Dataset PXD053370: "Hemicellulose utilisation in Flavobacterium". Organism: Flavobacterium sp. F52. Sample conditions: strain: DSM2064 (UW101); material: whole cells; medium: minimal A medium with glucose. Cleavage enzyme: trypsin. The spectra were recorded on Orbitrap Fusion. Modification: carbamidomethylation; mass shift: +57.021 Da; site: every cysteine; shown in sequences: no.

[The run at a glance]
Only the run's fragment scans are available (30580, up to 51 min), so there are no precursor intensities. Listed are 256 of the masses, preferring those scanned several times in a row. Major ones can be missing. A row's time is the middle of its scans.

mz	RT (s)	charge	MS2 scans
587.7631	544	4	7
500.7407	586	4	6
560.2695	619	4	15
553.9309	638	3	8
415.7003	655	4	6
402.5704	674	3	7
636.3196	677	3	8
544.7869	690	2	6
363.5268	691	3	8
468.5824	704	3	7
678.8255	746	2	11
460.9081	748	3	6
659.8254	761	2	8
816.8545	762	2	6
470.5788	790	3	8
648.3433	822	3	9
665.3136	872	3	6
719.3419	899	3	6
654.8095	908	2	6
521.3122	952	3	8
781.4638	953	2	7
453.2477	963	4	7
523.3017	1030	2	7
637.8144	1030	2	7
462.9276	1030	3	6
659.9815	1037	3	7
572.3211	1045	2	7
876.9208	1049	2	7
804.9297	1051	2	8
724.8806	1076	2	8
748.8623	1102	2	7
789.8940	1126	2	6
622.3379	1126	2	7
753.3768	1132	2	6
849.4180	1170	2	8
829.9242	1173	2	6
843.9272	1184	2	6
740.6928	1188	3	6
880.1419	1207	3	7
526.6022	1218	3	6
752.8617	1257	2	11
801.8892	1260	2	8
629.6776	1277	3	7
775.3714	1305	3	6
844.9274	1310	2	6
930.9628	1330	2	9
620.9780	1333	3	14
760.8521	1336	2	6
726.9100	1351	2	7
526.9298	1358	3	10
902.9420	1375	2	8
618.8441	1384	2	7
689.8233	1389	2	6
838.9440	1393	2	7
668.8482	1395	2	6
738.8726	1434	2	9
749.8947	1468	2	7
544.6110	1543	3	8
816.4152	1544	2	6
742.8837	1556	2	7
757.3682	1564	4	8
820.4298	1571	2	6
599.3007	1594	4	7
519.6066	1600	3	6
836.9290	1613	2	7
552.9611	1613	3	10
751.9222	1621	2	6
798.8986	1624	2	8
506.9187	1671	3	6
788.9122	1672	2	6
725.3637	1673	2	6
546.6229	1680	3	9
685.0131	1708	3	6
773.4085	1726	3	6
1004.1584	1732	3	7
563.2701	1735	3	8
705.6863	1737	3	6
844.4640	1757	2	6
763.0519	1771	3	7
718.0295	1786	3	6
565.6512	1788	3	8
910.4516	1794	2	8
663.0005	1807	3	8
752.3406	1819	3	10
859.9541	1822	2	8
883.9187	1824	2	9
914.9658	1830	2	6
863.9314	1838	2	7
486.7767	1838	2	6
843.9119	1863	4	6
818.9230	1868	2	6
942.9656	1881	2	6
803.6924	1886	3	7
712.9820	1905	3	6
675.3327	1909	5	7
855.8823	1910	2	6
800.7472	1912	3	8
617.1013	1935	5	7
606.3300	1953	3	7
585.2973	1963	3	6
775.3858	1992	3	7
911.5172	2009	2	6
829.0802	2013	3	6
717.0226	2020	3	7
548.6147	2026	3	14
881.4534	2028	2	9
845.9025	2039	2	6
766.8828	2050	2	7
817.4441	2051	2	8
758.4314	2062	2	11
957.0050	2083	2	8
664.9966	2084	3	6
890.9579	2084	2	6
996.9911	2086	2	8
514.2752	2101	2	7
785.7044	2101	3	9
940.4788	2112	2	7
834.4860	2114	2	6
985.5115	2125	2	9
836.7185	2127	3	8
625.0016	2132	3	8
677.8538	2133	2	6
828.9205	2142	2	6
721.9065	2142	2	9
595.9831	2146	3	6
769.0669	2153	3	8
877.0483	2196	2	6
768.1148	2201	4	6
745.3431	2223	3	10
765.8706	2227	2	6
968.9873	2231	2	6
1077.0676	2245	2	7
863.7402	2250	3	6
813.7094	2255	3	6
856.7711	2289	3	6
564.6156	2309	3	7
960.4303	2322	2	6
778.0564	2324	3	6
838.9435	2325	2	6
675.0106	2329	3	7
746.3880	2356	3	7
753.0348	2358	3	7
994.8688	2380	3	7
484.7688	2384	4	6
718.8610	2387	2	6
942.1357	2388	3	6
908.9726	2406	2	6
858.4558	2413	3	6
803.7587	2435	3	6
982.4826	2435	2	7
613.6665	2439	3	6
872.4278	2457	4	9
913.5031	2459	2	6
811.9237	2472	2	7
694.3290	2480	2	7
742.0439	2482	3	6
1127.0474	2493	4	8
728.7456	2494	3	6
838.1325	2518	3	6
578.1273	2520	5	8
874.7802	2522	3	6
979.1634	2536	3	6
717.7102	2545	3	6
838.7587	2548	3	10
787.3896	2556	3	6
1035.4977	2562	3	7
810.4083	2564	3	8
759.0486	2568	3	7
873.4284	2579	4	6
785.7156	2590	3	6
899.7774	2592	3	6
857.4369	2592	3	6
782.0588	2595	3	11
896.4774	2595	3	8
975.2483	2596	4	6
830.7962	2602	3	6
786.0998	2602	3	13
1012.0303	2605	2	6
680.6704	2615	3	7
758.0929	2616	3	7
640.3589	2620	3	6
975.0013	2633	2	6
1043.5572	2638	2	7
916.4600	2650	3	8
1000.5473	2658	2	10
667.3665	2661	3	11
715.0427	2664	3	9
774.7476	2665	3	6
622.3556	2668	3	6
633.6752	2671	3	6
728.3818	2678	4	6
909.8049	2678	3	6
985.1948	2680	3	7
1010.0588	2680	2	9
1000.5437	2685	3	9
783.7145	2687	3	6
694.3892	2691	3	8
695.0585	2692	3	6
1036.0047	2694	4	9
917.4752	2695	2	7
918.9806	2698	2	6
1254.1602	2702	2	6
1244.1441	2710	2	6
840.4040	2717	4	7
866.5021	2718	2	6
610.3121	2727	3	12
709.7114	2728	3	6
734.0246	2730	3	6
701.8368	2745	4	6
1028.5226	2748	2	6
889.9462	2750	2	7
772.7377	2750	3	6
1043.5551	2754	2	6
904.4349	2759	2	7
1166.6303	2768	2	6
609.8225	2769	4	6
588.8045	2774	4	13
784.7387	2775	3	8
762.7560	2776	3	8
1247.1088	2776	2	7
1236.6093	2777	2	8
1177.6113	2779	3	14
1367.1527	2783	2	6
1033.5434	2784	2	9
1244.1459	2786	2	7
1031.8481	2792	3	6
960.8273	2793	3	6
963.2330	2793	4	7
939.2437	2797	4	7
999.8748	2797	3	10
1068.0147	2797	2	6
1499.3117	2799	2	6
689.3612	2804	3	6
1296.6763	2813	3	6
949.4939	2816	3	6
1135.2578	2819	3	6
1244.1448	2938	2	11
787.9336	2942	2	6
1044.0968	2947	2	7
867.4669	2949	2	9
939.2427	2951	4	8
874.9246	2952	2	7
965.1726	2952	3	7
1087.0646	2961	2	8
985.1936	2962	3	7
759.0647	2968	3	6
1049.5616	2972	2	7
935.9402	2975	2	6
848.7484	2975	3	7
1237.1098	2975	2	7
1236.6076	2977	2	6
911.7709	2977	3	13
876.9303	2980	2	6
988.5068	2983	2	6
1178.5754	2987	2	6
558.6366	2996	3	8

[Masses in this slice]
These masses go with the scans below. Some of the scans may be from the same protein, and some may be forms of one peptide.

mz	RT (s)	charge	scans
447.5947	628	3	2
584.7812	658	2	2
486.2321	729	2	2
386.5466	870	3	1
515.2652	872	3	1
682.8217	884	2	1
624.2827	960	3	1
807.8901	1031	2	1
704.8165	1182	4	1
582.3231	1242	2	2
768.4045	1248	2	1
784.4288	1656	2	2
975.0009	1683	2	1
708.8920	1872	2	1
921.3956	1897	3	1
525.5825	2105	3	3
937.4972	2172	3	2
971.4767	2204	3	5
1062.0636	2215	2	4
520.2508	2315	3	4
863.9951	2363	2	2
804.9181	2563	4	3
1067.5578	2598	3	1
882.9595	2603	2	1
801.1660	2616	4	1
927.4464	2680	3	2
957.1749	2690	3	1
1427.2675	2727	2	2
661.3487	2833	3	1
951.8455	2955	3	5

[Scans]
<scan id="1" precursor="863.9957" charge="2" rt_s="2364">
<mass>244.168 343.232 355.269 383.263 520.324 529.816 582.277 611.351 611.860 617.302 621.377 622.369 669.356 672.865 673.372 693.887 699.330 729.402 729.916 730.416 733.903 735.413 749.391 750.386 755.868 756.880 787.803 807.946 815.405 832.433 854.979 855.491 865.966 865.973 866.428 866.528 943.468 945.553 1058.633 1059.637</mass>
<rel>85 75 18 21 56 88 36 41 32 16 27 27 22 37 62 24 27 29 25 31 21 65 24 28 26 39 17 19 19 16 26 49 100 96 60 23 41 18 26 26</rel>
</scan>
Fragment ions: 244.168 -> y2 | 343.232 -> y3 | 669.356 -> y5 | 672.865 -> y11++ | 729.402 -> y12++ | 383.263 -> b4 | 520.324 -> b5 | 621.377 -> b6 | 735.413 -> b7 | 945.553 -> b9 | 1058.633 -> b10 | 529.816 -> b10++ | 611.351 -> b11++ | 733.903 -> b13-NH3++ | 355.269 -> a4 | 854.979 -> precursor-H2O++ | 855.491 -> precursor-NH3++ | 1059.637 -> b10 isotope
Rank 1: IGVLHTNPILYYVPK 99%

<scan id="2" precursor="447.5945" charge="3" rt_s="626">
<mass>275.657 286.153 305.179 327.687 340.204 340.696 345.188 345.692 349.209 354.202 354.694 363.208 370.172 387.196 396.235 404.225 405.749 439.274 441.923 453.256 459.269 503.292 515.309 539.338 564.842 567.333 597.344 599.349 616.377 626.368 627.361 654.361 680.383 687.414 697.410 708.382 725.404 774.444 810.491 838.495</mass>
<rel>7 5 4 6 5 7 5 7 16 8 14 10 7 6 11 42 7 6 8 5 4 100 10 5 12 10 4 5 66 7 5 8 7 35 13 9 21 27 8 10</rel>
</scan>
Fragment ions: 404.225 -> y3 | 503.292 -> y4 | 616.377 -> y5 | 687.414 -> y6 | 774.444 -> y7 | 439.274 -> b4 | 567.333 -> b5 | 654.361 -> b6 | 327.687 -> b6++ | 725.404 -> b7 | 363.208 -> b7++ | 838.495 -> b8 | 286.153 -> y2-NH3 | 387.196 -> y3-NH3 | 599.349 -> y5-NH3 | 275.657 -> b5-NH3++ | 708.382 -> b7-NH3 | 354.202 -> b7-H2O++ | 354.694 -> b7-NH3++ | 539.338 -> a5 | 626.368 -> a6 | 697.410 -> a7 | 810.491 -> a8 | 441.923 -> precursor-NH3+++ | 370.172 -> internal PGQS
Rank 1: RKPGQSAIVTQR 99%

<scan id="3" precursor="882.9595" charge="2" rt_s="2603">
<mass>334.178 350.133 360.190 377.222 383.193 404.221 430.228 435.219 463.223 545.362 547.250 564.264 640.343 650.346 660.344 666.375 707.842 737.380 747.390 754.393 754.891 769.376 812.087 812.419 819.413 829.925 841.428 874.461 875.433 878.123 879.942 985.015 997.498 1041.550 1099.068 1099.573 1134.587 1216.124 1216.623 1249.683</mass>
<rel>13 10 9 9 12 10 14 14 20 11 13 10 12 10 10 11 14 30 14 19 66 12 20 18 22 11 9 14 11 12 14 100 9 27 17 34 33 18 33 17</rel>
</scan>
Fragment ions: 650.346 -> y6 | 737.380 -> y7 | 754.393 -> y14++ | 640.343 -> b6 | 463.223 -> y4-NH3 | 874.461 -> precursor-NH3++
Rank 1: KEPDAVQFLSGIFEGK 90%

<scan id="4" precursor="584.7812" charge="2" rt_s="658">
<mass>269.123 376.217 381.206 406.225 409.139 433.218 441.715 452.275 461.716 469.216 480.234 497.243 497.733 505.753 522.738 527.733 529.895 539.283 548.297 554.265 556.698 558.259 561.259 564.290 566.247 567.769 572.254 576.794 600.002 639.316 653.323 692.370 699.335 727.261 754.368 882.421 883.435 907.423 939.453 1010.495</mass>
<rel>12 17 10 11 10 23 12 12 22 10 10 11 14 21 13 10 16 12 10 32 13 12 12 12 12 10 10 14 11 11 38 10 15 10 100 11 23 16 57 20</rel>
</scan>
Fragment ions: 376.217 -> y4 | 539.283 -> y5 | 653.323 -> y6 | 754.368 -> y7 | 882.421 -> y8 | 441.715 -> y8++ | 939.453 -> y9 | 1010.495 -> y10 | 505.753 -> y10++ | 461.716 -> y9-NH3++ | 497.243 -> y10-NH3++ | 269.123 -> b4-H2O
Rank 1: GTAGQTNYSAAK 99%

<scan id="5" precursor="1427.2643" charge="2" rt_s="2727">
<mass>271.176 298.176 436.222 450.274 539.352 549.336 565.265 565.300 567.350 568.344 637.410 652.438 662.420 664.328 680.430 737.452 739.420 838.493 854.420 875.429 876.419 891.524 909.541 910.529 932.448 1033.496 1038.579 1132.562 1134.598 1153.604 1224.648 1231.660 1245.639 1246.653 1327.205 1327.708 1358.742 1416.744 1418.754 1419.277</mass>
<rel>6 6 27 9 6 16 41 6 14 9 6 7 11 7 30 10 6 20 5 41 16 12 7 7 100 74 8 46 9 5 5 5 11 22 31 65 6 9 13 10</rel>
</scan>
Fragment ions: 436.222 -> y4 | 565.265 -> y5 | 664.328 -> y6 | 875.429 -> y8 | 932.448 -> y9 | 1033.496 -> y10 | 1132.562 -> y11 | 1245.639 -> y12 | 1358.742 -> y13 | 1327.205 -> y27++ | 298.176 -> b3 | 567.350 -> b6 | 680.430 -> b7 | 737.452 -> b8 | 838.493 -> b9 | 909.541 -> b10 | 1038.579 -> b11 | 1153.604 -> b12 | 1224.648 -> b13 | 549.336 -> b6-H2O | 662.420 -> b7-H2O | 891.524 -> b10-H2O | 539.352 -> a6 | 652.438 -> a7 | 1418.754 -> precursor-NH3++ | 1327.708 -> y27++ isotope
Rank 1: TVPVGILGTAEDATLGLIVTGPNVESAMK 99%

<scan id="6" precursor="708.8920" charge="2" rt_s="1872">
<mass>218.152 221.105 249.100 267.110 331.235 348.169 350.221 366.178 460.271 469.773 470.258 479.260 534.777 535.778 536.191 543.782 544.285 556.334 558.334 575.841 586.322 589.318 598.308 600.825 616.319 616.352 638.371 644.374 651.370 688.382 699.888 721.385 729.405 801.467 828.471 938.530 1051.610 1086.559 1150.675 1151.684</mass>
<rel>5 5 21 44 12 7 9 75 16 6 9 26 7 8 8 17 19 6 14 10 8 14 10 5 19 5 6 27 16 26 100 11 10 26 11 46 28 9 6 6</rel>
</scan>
Fragment ions: 218.152 -> y2 | 331.235 -> y3 | 460.271 -> y4 | 589.318 -> y5 | 688.382 -> y6 | 801.467 -> y7 | 938.530 -> y8 | 469.773 -> y8++ | 1051.610 -> y9 | 1150.675 -> y10 | 575.841 -> y10++ | 644.374 -> y11++ | 267.110 -> b2 | 366.178 -> b3 | 479.260 -> b4 | 616.319 -> b5 | 729.405 -> b6 | 828.471 -> b7 | 1086.559 -> b9 | 543.782 -> b9++ | 249.100 -> b2-H2O | 348.169 -> b3-H2O | 598.308 -> b5-H2O | 470.258 -> b8-H2O++ | 534.777 -> b9-H2O++ | 699.888 -> precursor-H2O++ | 350.221 -> internal HVL | 544.285 -> b9++ isotope | 1151.684 -> y10 isotope
Rank 1: EHVLHLVEELAK 99%

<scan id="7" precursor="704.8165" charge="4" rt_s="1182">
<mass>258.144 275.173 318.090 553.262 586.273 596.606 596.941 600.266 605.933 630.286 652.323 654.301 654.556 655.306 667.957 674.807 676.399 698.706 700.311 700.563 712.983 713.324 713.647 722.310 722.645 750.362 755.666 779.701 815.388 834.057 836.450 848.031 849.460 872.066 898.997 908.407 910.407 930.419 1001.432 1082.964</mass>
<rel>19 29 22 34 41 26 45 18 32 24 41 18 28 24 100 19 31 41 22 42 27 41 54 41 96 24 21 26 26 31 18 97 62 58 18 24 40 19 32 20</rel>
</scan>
Fragment ions: 275.173 -> y2 | 553.262 -> y4 | 652.323 -> y5 | 815.388 -> y6 | 930.419 -> y7 | 750.362 -> y18+++ | 872.066 -> y21+++ | 654.301 -> y21++++ | 910.407 -> y22+++ | 318.090 -> b3 | 908.407 -> b15++ | 605.933 -> b15+++ | 1001.432 -> b17++ | 667.957 -> b17+++ | 1082.964 -> b18++ | 722.310 -> b18+++ | 848.031 -> b21+++ | 258.144 -> y2-NH3 | 700.311 -> precursor-H2O++++ | 700.563 -> precursor-NH3++++ | 654.556 -> y21++++ isotope | 722.645 -> b18+++ isotope
Rank 1: SDDYSHIKDNYRPSHADYVYDQK 90%

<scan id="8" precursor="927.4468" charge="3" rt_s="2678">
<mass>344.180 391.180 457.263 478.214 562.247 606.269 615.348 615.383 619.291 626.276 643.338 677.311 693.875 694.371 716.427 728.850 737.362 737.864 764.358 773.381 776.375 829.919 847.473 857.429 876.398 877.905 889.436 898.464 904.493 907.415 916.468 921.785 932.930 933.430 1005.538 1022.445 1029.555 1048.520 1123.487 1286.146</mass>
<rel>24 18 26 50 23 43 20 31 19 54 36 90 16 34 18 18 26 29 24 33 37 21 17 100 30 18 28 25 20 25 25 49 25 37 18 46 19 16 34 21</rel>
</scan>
Fragment ions: 391.180 -> y3 | 478.214 -> y4 | 606.269 -> y5 | 677.311 -> y6 | 776.375 -> y7 | 907.415 -> y8 | 1022.445 -> y9 | 1123.487 -> y10 | 562.247 -> y10++ | 932.930 -> y17++ | 344.180 -> b3 | 457.263 -> b4 | 643.338 -> b5 | 916.468 -> b8 | 1029.555 -> b9 | 898.464 -> b8-H2O | 615.348 -> a5 | 933.430 -> y17++ isotope
Rank 1: TLELWSSVLSNNEALTDMVAQSEDK 99%

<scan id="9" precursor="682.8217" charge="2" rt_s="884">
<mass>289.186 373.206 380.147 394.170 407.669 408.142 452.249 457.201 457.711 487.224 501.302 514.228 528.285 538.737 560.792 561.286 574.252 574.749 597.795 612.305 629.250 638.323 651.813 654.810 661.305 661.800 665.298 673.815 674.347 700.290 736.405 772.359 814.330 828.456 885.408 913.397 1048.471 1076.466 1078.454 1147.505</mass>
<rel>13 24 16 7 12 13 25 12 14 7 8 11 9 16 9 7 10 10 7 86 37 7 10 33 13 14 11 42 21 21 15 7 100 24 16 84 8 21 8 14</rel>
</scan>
Fragment ions: 289.186 -> y3 | 452.249 -> y4 | 736.405 -> y7 | 612.305 -> y11++ | 514.228 -> b4 | 629.250 -> b5 | 700.290 -> b6 | 814.330 -> b7 | 407.669 -> b7++ | 913.397 -> b8 | 457.201 -> b8++ | 1076.466 -> b9 | 538.737 -> b9++ | 1147.505 -> b10 | 574.252 -> b10++ | 885.408 -> a8 | 1048.471 -> a9 | 673.815 -> precursor-H2O++ | 574.749 -> b10++ isotope
Rank 1: (+26.02)-DRTDDANVYAAK 65%

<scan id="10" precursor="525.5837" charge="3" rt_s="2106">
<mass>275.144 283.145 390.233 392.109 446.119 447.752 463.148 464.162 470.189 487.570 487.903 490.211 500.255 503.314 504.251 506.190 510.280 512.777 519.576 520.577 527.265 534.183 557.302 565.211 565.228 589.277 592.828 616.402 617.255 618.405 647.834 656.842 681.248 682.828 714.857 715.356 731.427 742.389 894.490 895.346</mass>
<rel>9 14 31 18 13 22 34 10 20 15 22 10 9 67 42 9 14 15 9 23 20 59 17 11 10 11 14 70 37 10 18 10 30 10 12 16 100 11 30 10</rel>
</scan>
Fragment ions: 390.233 -> y3 | 503.314 -> y4 | 616.402 -> y5 | 731.427 -> y6 | 894.490 -> y7 | 447.752 -> y7++ | 656.842 -> y11++ | 392.109 -> b3 | 463.148 -> b4 | 534.183 -> b5 | 681.248 -> b6 | 512.777 -> y8-NH3++ | 647.834 -> y11-H2O++ | 470.189 -> b5-CH4SO | 617.255 -> b6-CH4SO | 895.346 -> b8-CH4SO | 506.190 -> a5 | 504.251 -> precursor-CH4SO+++ | 519.576 -> precursor-H2O+++
Rank 1: M(+15.99)DEAAFYDLIDKK 99%

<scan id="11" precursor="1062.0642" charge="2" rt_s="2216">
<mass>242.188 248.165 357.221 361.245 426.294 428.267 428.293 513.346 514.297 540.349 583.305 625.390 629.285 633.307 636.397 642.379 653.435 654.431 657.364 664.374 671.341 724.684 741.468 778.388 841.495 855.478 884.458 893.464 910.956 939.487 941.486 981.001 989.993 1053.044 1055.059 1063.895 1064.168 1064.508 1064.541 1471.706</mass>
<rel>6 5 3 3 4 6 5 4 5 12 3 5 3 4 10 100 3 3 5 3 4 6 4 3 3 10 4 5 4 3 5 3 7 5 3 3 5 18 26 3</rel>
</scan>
Fragment ions: 248.165 -> y2 | 361.245 -> y3 | 642.379 -> y6 | 884.458 -> y17++ | 941.486 -> y18++ | 242.188 -> b2 | 540.349 -> b5 | 653.435 -> b6 | 855.478 -> b8 | 636.397 -> b6-NH3 | 1053.044 -> precursor-H2O++
Rank 1: KINAILSDLPDDADPPSLTK 90%

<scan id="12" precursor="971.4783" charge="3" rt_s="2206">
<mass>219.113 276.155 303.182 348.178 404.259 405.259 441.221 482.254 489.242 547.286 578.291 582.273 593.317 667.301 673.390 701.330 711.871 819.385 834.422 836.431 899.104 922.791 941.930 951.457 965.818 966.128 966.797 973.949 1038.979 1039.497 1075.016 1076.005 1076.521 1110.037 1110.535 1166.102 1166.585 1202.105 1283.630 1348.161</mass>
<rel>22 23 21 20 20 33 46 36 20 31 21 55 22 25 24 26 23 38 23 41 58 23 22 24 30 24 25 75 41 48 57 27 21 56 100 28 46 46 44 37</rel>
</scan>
Fragment ions: -
Rank 1: unknown

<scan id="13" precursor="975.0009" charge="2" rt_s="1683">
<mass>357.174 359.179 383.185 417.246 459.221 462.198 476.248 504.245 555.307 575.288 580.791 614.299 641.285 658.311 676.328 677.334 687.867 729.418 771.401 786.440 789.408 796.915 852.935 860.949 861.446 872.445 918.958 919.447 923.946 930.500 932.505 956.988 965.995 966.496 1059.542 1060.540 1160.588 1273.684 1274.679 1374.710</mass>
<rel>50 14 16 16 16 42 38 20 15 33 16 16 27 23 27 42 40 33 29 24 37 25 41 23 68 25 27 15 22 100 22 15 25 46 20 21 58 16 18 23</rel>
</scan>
Fragment ions: 417.246 -> y3 | 729.418 -> y6 | 786.440 -> y7 | 930.500 -> y9 | 1059.542 -> y10 | 1160.588 -> y11 | 580.791 -> y11++ | 1273.684 -> y12 | 1374.710 -> y13 | 687.867 -> y13++ | 796.915 -> y15++ | 860.949 -> y16++ | 357.174 -> b3 | 504.245 -> b4 | 575.288 -> b5 | 676.328 -> b6 | 789.408 -> b7 | 658.311 -> b6-H2O | 771.401 -> b7-H2O | 872.445 -> b8-H2O | 476.248 -> a4 | 965.995 -> precursor-H2O++ | 966.496 -> precursor-NH3++ | 462.198 -> internal N(+0.98)QFA | 1060.540 -> y10 isotope | 1274.679 -> y12 isotope
Rank 1: LN(+0.98)QFATITEGSGPSKLER 85% or LNQ(+0.98)FATITEGSGPSKLER 10%
The fragments leave the site open.

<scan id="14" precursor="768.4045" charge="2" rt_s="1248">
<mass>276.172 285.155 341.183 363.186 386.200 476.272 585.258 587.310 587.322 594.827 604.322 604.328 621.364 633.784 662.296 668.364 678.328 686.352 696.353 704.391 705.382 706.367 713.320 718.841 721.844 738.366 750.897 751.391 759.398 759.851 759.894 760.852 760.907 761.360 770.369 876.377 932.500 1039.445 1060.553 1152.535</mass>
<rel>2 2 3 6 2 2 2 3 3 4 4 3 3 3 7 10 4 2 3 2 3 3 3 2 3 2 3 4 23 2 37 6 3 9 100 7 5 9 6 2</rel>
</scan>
Fragment ions: 363.186 -> y3 | 476.272 -> y4 | 604.328 -> y5 | 705.382 -> y6 | 594.827 -> y10++ | 668.364 -> y11++ | 932.500 -> b8 | 1060.553 -> b9 | 587.322 -> b10++ | 587.310 -> y5-NH3 | 686.352 -> b12-H2O++ | 759.398 -> precursor-H2O++ | 759.894 -> precursor-NH3++
Rank 1: EAFKQNLTQISEK 99%

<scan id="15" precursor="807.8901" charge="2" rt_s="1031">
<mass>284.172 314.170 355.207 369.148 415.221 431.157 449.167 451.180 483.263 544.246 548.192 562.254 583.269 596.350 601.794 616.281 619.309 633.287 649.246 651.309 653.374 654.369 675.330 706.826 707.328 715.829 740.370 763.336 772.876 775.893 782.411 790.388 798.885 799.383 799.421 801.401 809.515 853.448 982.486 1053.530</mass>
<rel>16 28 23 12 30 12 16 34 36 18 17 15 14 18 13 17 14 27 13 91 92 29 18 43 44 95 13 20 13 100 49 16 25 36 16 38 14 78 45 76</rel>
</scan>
Fragment ions: 284.172 -> y2 | 355.207 -> y3 | 483.263 -> y4 | 596.350 -> y5 | 653.374 -> y6 | 782.411 -> y7 | 853.448 -> y8 | 982.486 -> y9 | 1053.530 -> y10 | 651.309 -> y12++ | 715.829 -> y13++ | 314.170 -> b3 | 415.221 -> b4 | 562.254 -> b5 | 633.287 -> b6 | 619.309 -> y12-CH4SO++ | 706.826 -> y13-H2O++ | 707.328 -> y13-NH3++ | 544.246 -> b5-H2O | 775.893 -> precursor-CH4SO++ | 798.885 -> precursor-H2O++ | 799.383 -> precursor-NH3++ | 449.167 -> internal ETM(+15.99)A
Rank 1: AIETM(+15.99)AEAEGLQAHK 99%

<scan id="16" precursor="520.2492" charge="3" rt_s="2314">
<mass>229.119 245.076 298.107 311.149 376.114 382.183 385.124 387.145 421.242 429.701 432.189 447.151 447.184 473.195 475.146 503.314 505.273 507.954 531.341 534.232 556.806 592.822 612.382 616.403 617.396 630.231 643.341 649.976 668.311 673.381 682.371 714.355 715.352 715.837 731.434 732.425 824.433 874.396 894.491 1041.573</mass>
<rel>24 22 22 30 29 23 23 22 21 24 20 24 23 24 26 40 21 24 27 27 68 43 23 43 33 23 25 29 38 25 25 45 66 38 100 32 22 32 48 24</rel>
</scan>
Relative to scan 10, this peptide measures about 16.00 Da lighter. Shared peaks include that scan's y4, y5, y6 and y7. Shifted by that mass: that scan's b3 to 376.114, b4 to 447.151.
Fragment ions: 503.314 -> y4 | 616.403 -> y5 | 731.434 -> y6 | 894.491 -> y7 | 1041.573 -> y8 | 556.806 -> y9++ | 714.355 -> y12++ | 376.114 -> b3 | 447.151 -> b4
Rank 1: MDEAAFYDLIDKK 99%

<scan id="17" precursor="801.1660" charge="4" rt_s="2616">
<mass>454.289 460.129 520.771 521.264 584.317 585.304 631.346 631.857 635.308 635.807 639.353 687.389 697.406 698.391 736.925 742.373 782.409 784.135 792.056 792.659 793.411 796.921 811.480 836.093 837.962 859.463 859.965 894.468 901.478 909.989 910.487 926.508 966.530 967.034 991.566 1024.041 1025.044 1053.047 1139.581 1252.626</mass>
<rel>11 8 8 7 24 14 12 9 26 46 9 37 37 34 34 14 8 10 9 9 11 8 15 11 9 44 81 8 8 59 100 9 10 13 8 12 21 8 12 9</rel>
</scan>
Fragment ions: 687.389 -> y12++ | 736.925 -> y13++ | 859.463 -> y15++ | 909.989 -> y16++ | 966.530 -> y17++ | 1024.041 -> y18++ | 1252.626 -> y23++ | 585.304 -> b5 | 698.391 -> b6 | 811.480 -> b7 | 926.508 -> b8 | 521.264 -> b9++ | 635.807 -> b12++ | 901.478 -> y16-NH3++ | 796.921 -> precursor-NH3++++ | 859.965 -> y15++ isotope | 910.487 -> y16++ isotope | 967.034 -> y17++ isotope
Rank 1: KPLN(+0.98)MILDDGGDLTNMVIDRYPELVAGIK 60% or KPLNMILDDGGDLTNMVIDRYPELVAGIK picked at isotope +1 15%
The extra dalton could be deamidation or an isotope peak.

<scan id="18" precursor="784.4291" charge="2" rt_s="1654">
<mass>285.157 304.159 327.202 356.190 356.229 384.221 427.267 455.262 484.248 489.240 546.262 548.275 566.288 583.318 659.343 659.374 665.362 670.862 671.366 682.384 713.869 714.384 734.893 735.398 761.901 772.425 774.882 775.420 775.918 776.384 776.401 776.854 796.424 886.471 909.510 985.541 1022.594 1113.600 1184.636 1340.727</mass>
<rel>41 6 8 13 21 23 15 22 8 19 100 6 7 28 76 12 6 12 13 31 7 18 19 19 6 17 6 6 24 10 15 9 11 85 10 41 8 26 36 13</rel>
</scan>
Fragment ions: 304.159 -> y2 | 489.240 -> y4 | 546.262 -> y5 | 659.343 -> y6 | 772.425 -> y7 | 886.471 -> y8 | 985.541 -> y9 | 1113.600 -> y10 | 1184.636 -> y11 | 1340.727 -> y13 | 670.862 -> y13++ | 734.893 -> y14++ | 285.157 -> b3 | 384.221 -> b4 | 455.262 -> b5 | 583.318 -> b6 | 682.384 -> b7 | 796.424 -> b8 | 909.510 -> b9 | 1022.594 -> b10 | 566.288 -> b6-NH3 | 665.362 -> b7-NH3 | 356.229 -> a4 | 427.267 -> a5 | 775.420 -> precursor-H2O++ | 775.918 -> precursor-NH3++ | 327.202 -> internal VNI | 356.190 -> internal QGVA | 671.366 -> y13++ isotope | 735.398 -> y14++ isotope
Rank 1: VQGVAQVNIIGGQER 99%

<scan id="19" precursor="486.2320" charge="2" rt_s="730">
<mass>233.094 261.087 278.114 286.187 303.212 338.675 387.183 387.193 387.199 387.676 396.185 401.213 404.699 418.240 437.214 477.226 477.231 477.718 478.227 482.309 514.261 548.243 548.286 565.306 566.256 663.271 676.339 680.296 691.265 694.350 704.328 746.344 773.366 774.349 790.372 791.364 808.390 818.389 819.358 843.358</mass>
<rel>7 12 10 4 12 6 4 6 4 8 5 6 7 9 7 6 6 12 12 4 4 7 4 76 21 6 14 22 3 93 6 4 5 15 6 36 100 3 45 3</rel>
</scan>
Fragment ions: 303.212 -> y2 | 418.240 -> y3 | 565.306 -> y4 | 694.350 -> y5 | 808.390 -> y6 | 404.699 -> y6++ | 278.114 -> b2 | 286.187 -> y2-NH3 | 401.213 -> y3-NH3 | 548.286 -> y4-NH3 | 676.339 -> y5-H2O | 338.675 -> y5-H2O++ | 790.372 -> y6-H2O | 791.364 -> y6-NH3 | 396.185 -> y6-NH3++ | 261.087 -> b2-NH3 | 477.226 -> precursor-H2O++ | 477.718 -> precursor-NH3++ | 548.243 -> internal EFDR
Rank 1: YNEFDRK 99%

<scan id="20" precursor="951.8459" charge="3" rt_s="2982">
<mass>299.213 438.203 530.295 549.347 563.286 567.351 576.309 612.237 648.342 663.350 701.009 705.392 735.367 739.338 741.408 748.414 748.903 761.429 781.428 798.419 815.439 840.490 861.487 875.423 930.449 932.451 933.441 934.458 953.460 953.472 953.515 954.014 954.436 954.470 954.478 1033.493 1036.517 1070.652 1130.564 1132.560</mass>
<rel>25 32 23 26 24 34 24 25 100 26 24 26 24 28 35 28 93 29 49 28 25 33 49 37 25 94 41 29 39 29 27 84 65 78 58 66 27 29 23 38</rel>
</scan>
Same neutral mass as scan 5, in a different charge state, but 4 min later. Shared peaks include scan 5's b6, y8, y9, y10 and y11.
Fragment ions: 875.423 -> y8 | 932.451 -> y9 | 1033.493 -> y10 | 1132.560 -> y11 | 815.439 -> y16++ | 567.351 -> b6 | 549.347 -> b6-H2O
Rank 1: TVPVGILGTAEDATLGLIVTGPNVESAMK 60%

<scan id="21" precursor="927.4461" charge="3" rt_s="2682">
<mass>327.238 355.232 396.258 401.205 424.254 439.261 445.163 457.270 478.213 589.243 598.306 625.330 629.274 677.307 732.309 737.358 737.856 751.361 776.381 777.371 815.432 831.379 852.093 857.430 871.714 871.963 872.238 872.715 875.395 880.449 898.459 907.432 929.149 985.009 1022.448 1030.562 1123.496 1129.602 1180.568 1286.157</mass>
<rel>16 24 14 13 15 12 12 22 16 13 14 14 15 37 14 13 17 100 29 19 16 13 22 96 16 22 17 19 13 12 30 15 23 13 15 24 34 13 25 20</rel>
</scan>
The same precursor as scan 8 and at about the same time. The peaks in common include that scan's b4, y4, y6, y7, y8, y9 and y10.
Fragment ions: 478.213 -> y4 | 677.307 -> y6 | 776.381 -> y7 | 907.432 -> y8 | 1022.448 -> y9 | 1123.496 -> y10 | 457.270 -> b4 | 589.243 -> y5-NH3 | 439.261 -> b4-H2O | 625.330 -> b5-H2O | 898.459 -> b8-H2O | 401.205 -> internal ALTD
Rank 1: TLELWSSVLSNNEALTDMVAQSEDK 90%

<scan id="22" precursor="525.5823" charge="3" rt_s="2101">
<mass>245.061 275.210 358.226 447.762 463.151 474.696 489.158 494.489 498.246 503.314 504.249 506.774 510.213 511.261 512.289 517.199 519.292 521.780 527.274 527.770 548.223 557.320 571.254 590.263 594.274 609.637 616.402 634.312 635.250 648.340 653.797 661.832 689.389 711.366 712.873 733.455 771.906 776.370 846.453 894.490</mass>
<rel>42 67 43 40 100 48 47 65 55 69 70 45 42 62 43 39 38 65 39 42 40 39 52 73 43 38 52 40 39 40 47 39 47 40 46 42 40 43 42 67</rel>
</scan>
The same precursor as scan 10 and at about the same time. Shared peaks include scan 10's b4, y4, y5 and y7.
Fragment ions: 275.210 -> y2 | 503.314 -> y4 | 616.402 -> y5 | 894.490 -> y7 | 463.151 -> b4 | 512.289 -> y8-H2O++ | 648.340 -> y11-NH3++ | 245.061 -> b2-H2O | 504.249 -> precursor-CH4SO+++
Rank 1: M(+15.99)DEAAFYDLIDKK 90%

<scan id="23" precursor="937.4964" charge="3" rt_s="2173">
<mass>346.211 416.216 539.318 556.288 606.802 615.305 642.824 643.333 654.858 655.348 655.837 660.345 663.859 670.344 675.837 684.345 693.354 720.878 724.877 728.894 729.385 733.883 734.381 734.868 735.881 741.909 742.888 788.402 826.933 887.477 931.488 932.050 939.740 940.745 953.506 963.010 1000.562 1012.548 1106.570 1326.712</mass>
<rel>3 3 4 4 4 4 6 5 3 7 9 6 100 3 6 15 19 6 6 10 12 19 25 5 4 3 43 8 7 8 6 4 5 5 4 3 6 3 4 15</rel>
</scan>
Fragment ions: 346.211 -> y3 | 660.345 -> y5 | 788.402 -> y6 | 887.477 -> y7 | 1000.562 -> y8 | 1326.712 -> y12 | 663.859 -> y12++ | 741.909 -> y14++ | 416.216 -> b4 | 615.305 -> b12++ | 693.354 -> b14++ | 742.888 -> b15++ | 826.933 -> b17++ | 654.858 -> y12-H2O++ | 655.348 -> y12-NH3++ | 606.802 -> b12-NH3++ | 655.837 -> b13-H2O++ | 684.345 -> b14-H2O++ | 733.883 -> b15-H2O++ | 734.381 -> b15-NH3++ | 953.506 -> b20-H2O++ | 931.488 -> precursor-H2O+++ | 539.318 -> internal PAGTIV
Rank 1: DKTASVTVQGQNVGVPAGTIVQQWQAK 90%

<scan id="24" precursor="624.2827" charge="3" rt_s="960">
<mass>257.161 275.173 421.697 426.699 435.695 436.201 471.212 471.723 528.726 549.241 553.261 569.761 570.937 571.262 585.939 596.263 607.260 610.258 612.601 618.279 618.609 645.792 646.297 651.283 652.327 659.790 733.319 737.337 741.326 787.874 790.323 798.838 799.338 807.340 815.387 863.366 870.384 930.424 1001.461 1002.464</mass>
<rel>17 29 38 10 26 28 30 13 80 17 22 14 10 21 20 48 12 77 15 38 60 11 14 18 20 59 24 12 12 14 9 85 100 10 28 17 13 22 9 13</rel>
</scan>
Relative to scan 7, the neutral mass is about 945.41 Da lighter. Shared peaks include that scan's y2, y4, y5, y6 and y7. Shifted by that mass, divided by the ion's charge: that scan's b15++ to 435.695 (b7++ here), b17++ to 528.726 (b9++ here), b18++ to 610.258 (b10++ here).
Fragment ions: 275.173 -> y2 | 553.261 -> y4 | 652.327 -> y5 | 815.387 -> y6 | 930.424 -> y7 | 1001.461 -> y8 | 569.761 -> y9++ | 585.939 -> y14+++ | 549.241 -> b4 | 646.297 -> b5 | 733.319 -> b6 | 870.384 -> b7 | 435.695 -> b7++ | 471.212 -> b8++ | 528.726 -> b9++ | 610.258 -> b10++ | 659.790 -> b11++ | 741.326 -> b12++ | 798.838 -> b13++ | 257.161 -> y2-H2O | 426.699 -> b7-H2O++ | 651.283 -> b11-NH3++ | 790.323 -> b13-NH3++ | 618.279 -> precursor-H2O+++ | 618.609 -> precursor-NH3+++ | 436.201 -> b7++ isotope | 799.338 -> b13++ isotope
Rank 1: DNYRPSHADYVYDQK 99%

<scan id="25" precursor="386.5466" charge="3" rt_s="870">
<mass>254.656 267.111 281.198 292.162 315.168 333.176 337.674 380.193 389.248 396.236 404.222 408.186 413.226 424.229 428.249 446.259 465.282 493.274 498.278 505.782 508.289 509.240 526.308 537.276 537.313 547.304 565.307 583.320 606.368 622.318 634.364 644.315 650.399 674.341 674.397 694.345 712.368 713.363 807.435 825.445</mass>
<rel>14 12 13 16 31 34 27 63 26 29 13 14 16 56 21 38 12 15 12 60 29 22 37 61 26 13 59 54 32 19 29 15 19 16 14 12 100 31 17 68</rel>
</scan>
Fragment ions: 333.176 -> y3 | 446.259 -> y4 | 583.320 -> y5 | 292.162 -> y5++ | 825.445 -> y7 | 413.226 -> y7++ | 505.782 -> y9++ | 712.368 -> b6 | 315.168 -> y3-H2O | 428.249 -> y4-H2O | 565.307 -> y5-H2O | 694.345 -> y6-H2O | 807.435 -> y7-H2O | 404.222 -> b7-H2O++ | 380.193 -> internal LEH | 493.274 -> internal LEHI | 508.289 -> internal KLEH
Rank 1: FGKLEHIEGK 99%

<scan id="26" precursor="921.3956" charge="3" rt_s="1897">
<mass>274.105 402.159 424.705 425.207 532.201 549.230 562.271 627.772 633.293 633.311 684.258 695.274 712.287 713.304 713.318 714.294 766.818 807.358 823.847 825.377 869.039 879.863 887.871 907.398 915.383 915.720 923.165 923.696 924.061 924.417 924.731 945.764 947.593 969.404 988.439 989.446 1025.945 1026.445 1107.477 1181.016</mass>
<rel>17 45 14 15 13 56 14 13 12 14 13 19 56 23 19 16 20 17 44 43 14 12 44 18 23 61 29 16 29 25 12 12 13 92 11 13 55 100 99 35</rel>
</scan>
Fragment ions: 425.207 -> y3 | 562.271 -> y4 | 633.311 -> y5 | 424.705 -> y8++ | 627.772 -> y11++ | 766.818 -> y13++ | 823.847 -> y14++ | 887.871 -> y15++ | 969.404 -> y16++ | 1025.945 -> y17++ | 1107.477 -> y18++ | 1181.016 -> y19++ | 274.105 -> b3 | 402.159 -> b4 | 549.230 -> b5 | 712.287 -> b6 | 825.377 -> b7 | 988.439 -> b8 | 532.201 -> b5-NH3 | 695.274 -> b6-NH3 | 807.358 -> b7-H2O | 915.383 -> precursor-H2O+++ | 915.720 -> precursor-NH3+++ | 989.446 -> b8 isotope | 1026.445 -> y17++ isotope
Rank 1: TGDQFYLYQNYDYNEGGTAHYSR 99%

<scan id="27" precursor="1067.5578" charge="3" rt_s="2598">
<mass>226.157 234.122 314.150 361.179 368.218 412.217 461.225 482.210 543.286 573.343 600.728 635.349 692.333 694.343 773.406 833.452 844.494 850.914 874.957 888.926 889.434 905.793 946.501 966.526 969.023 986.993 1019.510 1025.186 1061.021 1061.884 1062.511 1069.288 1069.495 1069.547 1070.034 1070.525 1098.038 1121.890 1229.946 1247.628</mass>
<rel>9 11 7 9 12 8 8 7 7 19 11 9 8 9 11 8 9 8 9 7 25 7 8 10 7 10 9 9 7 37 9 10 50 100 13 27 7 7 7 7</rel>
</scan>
Fragment ions: 573.343 -> y10++ | 966.526 -> y17++ | 226.157 -> b2 | 1019.510 -> b19-H2O++ | 1098.038 -> b20-NH3++ | 1061.884 -> precursor-NH3+++
Rank 1: KPLNMILDDGGDLTNMVIDRYPELVAGIK 60%

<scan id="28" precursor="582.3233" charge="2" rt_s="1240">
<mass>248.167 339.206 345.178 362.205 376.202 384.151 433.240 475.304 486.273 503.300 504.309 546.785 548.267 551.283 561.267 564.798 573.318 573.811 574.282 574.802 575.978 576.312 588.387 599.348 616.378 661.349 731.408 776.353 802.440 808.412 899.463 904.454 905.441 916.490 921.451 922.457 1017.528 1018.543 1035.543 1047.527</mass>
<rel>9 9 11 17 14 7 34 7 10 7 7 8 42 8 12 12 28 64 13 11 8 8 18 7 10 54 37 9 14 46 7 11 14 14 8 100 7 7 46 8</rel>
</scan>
Fragment ions: 362.205 -> y3 | 433.240 -> y4 | 548.267 -> y5 | 661.349 -> y6 | 808.412 -> y7 | 922.457 -> y8 | 1035.543 -> y9 | 503.300 -> b4 | 616.378 -> b5 | 731.408 -> b6 | 802.440 -> b7 | 916.490 -> b8 | 1017.528 -> b9 | 345.178 -> y3-NH3 | 904.454 -> y8-H2O | 905.441 -> y8-NH3 | 339.206 -> b3-NH3 | 486.273 -> b4-NH3 | 599.348 -> b5-NH3 | 899.463 -> b8-NH3 | 475.304 -> a4 | 588.387 -> a5 | 573.318 -> precursor-H2O++ | 573.811 -> precursor-NH3++
Rank 1: KLNFIDANTK 99%

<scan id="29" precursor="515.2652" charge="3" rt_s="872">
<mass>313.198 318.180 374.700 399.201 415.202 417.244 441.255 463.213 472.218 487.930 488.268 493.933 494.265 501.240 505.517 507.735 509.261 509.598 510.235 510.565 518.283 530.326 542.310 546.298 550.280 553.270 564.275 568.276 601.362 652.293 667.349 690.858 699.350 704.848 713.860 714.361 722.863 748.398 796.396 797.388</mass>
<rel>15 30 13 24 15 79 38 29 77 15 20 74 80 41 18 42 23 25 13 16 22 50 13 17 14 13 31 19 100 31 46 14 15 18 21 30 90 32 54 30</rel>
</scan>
Fragment ions: 318.180 -> y3 | 417.244 -> y4 | 530.326 -> y5 | 601.362 -> y6 | 748.398 -> y7 | 374.700 -> y7++ | 722.863 -> y13++ | 313.198 -> b3 | 441.255 -> b4 | 667.349 -> b6 | 796.396 -> b7 | 472.218 -> b8++ | 507.735 -> b9++ | 564.275 -> b10++ | 699.350 -> b13++ | 690.858 -> y13-CH4SO++ | 713.860 -> y13-H2O++ | 714.361 -> y13-NH3++ | 463.213 -> b8-H2O++ | 493.933 -> precursor-CH4SO+++ | 509.261 -> precursor-H2O+++ | 509.598 -> precursor-NH3+++ | 494.265 -> precursor-CH4SO+++ isotope
Rank 1: VGRQPEEM(+15.99)AIVGNK 99%

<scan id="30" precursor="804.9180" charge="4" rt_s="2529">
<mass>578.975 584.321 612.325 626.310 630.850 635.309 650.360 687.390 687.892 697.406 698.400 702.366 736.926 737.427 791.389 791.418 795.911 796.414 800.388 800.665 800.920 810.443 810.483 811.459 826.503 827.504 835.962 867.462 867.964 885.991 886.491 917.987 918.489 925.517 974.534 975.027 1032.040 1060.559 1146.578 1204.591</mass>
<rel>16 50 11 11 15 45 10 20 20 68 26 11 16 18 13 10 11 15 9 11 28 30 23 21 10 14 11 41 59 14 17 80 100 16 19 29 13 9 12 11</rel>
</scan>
Fragment ions: 826.503 -> y8 | 630.850 -> y11++ | 687.390 -> y12++ | 736.926 -> y13++ | 810.443 -> y14++ | 867.462 -> y15++ | 917.987 -> y16++ | 612.325 -> y16+++ | 974.534 -> y17++ | 1032.040 -> y18++ | 1060.559 -> y19++ | 1146.578 -> y21++ | 584.321 -> b5 | 697.406 -> b6 | 810.483 -> b7 | 925.517 -> b8 | 635.309 -> b12++ | 885.991 -> y16-CH4SO++ | 626.310 -> b12-H2O++ | 800.665 -> precursor-NH3++++ | 687.892 -> y12++ isotope | 737.427 -> y13++ isotope | 800.920 -> precursor-NH3++++ isotope | 867.964 -> y15++ isotope | 886.491 -> y16-CH4SO++ isotope | 918.489 -> y16++ isotope | 975.027 -> y17++ isotope
Rank 1: KPLNMILDDGGDLTNM(+15.99)VIDRYPELVAGIK 99%

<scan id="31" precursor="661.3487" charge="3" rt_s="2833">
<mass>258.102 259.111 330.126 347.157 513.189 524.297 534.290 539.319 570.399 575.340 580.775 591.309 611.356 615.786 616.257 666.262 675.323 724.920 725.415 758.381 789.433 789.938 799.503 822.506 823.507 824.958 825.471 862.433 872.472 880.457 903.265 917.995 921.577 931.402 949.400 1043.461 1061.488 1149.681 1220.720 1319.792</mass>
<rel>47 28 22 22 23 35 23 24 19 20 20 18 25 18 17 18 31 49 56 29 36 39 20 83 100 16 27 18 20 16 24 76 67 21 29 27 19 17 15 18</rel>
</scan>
Fragment ions: 822.506 -> y7 | 921.577 -> y8 | 1149.681 -> y10 | 575.340 -> y10++ | 1220.720 -> y11 | 1319.792 -> y12 | 724.920 -> y13++ | 789.433 -> y14++ | 824.958 -> y15++ | 917.995 -> y17++ | 1061.488 -> b10 | 570.399 -> y5-H2O | 1043.461 -> b10-H2O | 330.126 -> internal EAE | 725.415 -> y13++ isotope | 789.938 -> y14++ isotope
Rank 1: FGEAEEVADLVSFLISKK 90%

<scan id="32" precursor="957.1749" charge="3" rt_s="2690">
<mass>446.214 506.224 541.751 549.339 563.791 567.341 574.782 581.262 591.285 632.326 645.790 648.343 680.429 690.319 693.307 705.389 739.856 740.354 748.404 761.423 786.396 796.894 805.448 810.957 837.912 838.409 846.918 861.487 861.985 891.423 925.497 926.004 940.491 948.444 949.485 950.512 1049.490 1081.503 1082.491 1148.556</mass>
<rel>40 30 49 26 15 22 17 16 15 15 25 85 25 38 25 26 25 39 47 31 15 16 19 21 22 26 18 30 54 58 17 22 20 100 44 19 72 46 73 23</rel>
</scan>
Against scan 5, the neutral mass is about 15.99 Da heavier. Recurring here: scan 5's b6 and b7. Shifted by that mass: scan 5's y5 to 581.262, y8 to 891.423, y9 to 948.444, y10 to 1049.490, y11 to 1148.556.
Fragment ions: 581.262 -> y5 | 891.423 -> y8 | 446.214 -> y8++ | 948.444 -> y9 | 1049.490 -> y10 | 1148.556 -> y11 | 574.782 -> y11++ | 567.341 -> b6 | 680.429 -> b7 | 549.339 -> b6-H2O
Rank 1: TVPVGILGTAEDATLGLIVTGPNVESAM(+15.99)K 90%

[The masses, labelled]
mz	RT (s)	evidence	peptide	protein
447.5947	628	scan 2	RKPGQSAIVTQR	aroC
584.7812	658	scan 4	GTAGQTNYSAAK	3-oxoacyl-ACP reductase (A0A246GD58)
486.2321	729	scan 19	YNEFDRK	Acriflavin resistance protein (A0A444W2T2)
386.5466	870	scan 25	FGKLEHIEGK	Acriflavin resistance protein (A0A444W2T2)
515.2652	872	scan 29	VGRQPEEM(+15.99)AIVGNK	-
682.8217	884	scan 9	(+26.02)-DRTDDANVYAAK (uncertain)	Acriflavin resistance protein (A0A444W2T2), if the peptide is right
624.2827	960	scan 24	DNYRPSHADYVYDQK	aroC
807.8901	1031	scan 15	AIETM(+15.99)AEAEGLQAHK	-
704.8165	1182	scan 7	SDDYSHIKDNYRPSHADYVYDQK	aroC
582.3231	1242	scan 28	KLNFIDANTK	-
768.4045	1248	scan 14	EAFKQNLTQISEK	-
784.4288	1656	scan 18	VQGVAQVNIIGGQER	Acriflavin resistance protein (A0A444W2T2)
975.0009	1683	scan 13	LN(+0.98)QFATITEGSGPSKLER (site uncertain)	Acriflavin resistance protein (A0A444W2T2)
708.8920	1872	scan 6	EHVLHLVEELAK	-
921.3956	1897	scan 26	TGDQFYLYQNYDYNEGGTAHYSR	-
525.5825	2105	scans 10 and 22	M(+15.99)DEAAFYDLIDKK	Acriflavin resistance protein (A0A444W2T2)
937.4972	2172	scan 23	DKTASVTVQGQNVGVPAGTIVQQWQAK	Acriflavin resistance protein (A0A444W2T2)
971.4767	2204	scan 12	unknown	-
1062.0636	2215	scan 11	KINAILSDLPDDADPPSLTK	Acriflavin resistance protein (A0A444W2T2)
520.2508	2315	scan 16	MDEAAFYDLIDKK	Acriflavin resistance protein (A0A444W2T2)
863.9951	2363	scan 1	IGVLHTNPILYYVPK	-
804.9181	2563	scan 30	KPLNMILDDGGDLTNM(+15.99)VIDRYPELVAGIK	-
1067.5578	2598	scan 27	KPLNMILDDGGDLTNMVIDRYPELVAGIK (uncertain)	-
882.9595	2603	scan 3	KEPDAVQFLSGIFEGK	a variant or close relative of aroC
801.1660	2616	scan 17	KPLN(+0.98)MILDDGGDLTNMVIDRYPELVAGIK (uncertain)	-
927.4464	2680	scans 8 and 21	TLELWSSVLSNNEALTDMVAQSEDK	-
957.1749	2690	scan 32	TVPVGILGTAEDATLGLIVTGPNVESAM(+15.99)K	Acriflavin resistance protein (A0A444W2T2)
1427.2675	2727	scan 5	TVPVGILGTAEDATLGLIVTGPNVESAMK	Acriflavin resistance protein (A0A444W2T2)
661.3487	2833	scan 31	FGEAEEVADLVSFLISKK	a variant or close relative of 3-oxoacyl-ACP reductase (A0A246GD58)
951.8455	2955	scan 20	TVPVGILGTAEDATLGLIVTGPNVESAMK (uncertain)	Acriflavin resistance protein (A0A444W2T2), if the peptide is right

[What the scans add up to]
- Scans 2, 3, 7 and 24: 4 peptides of Chorismate synthase (aroC, A0AAC9D1L3, Flavobacterium anhuiense) or of its close relatives.
- Scans 4 and 31: 2 peptides of 3-oxoacyl-ACP reductase (BWK62_03540, A0A246GD58, Flavobacterium columnare) or of its close relatives.
- Scans 5, 10, 11, 13, 16, 18, 19, 22, 23, 25 and 32: 8 peptides of Acriflavin resistance protein (NU08_0840, A0A444W2T2, Flavobacterium anhuiense). These scans cover residues 111-130, 147-159, 167-181, 488-497, 660-688, 765-771, 791-808 and 810-836 of its 1058 residues. Scans 9 and 20 may belong here too.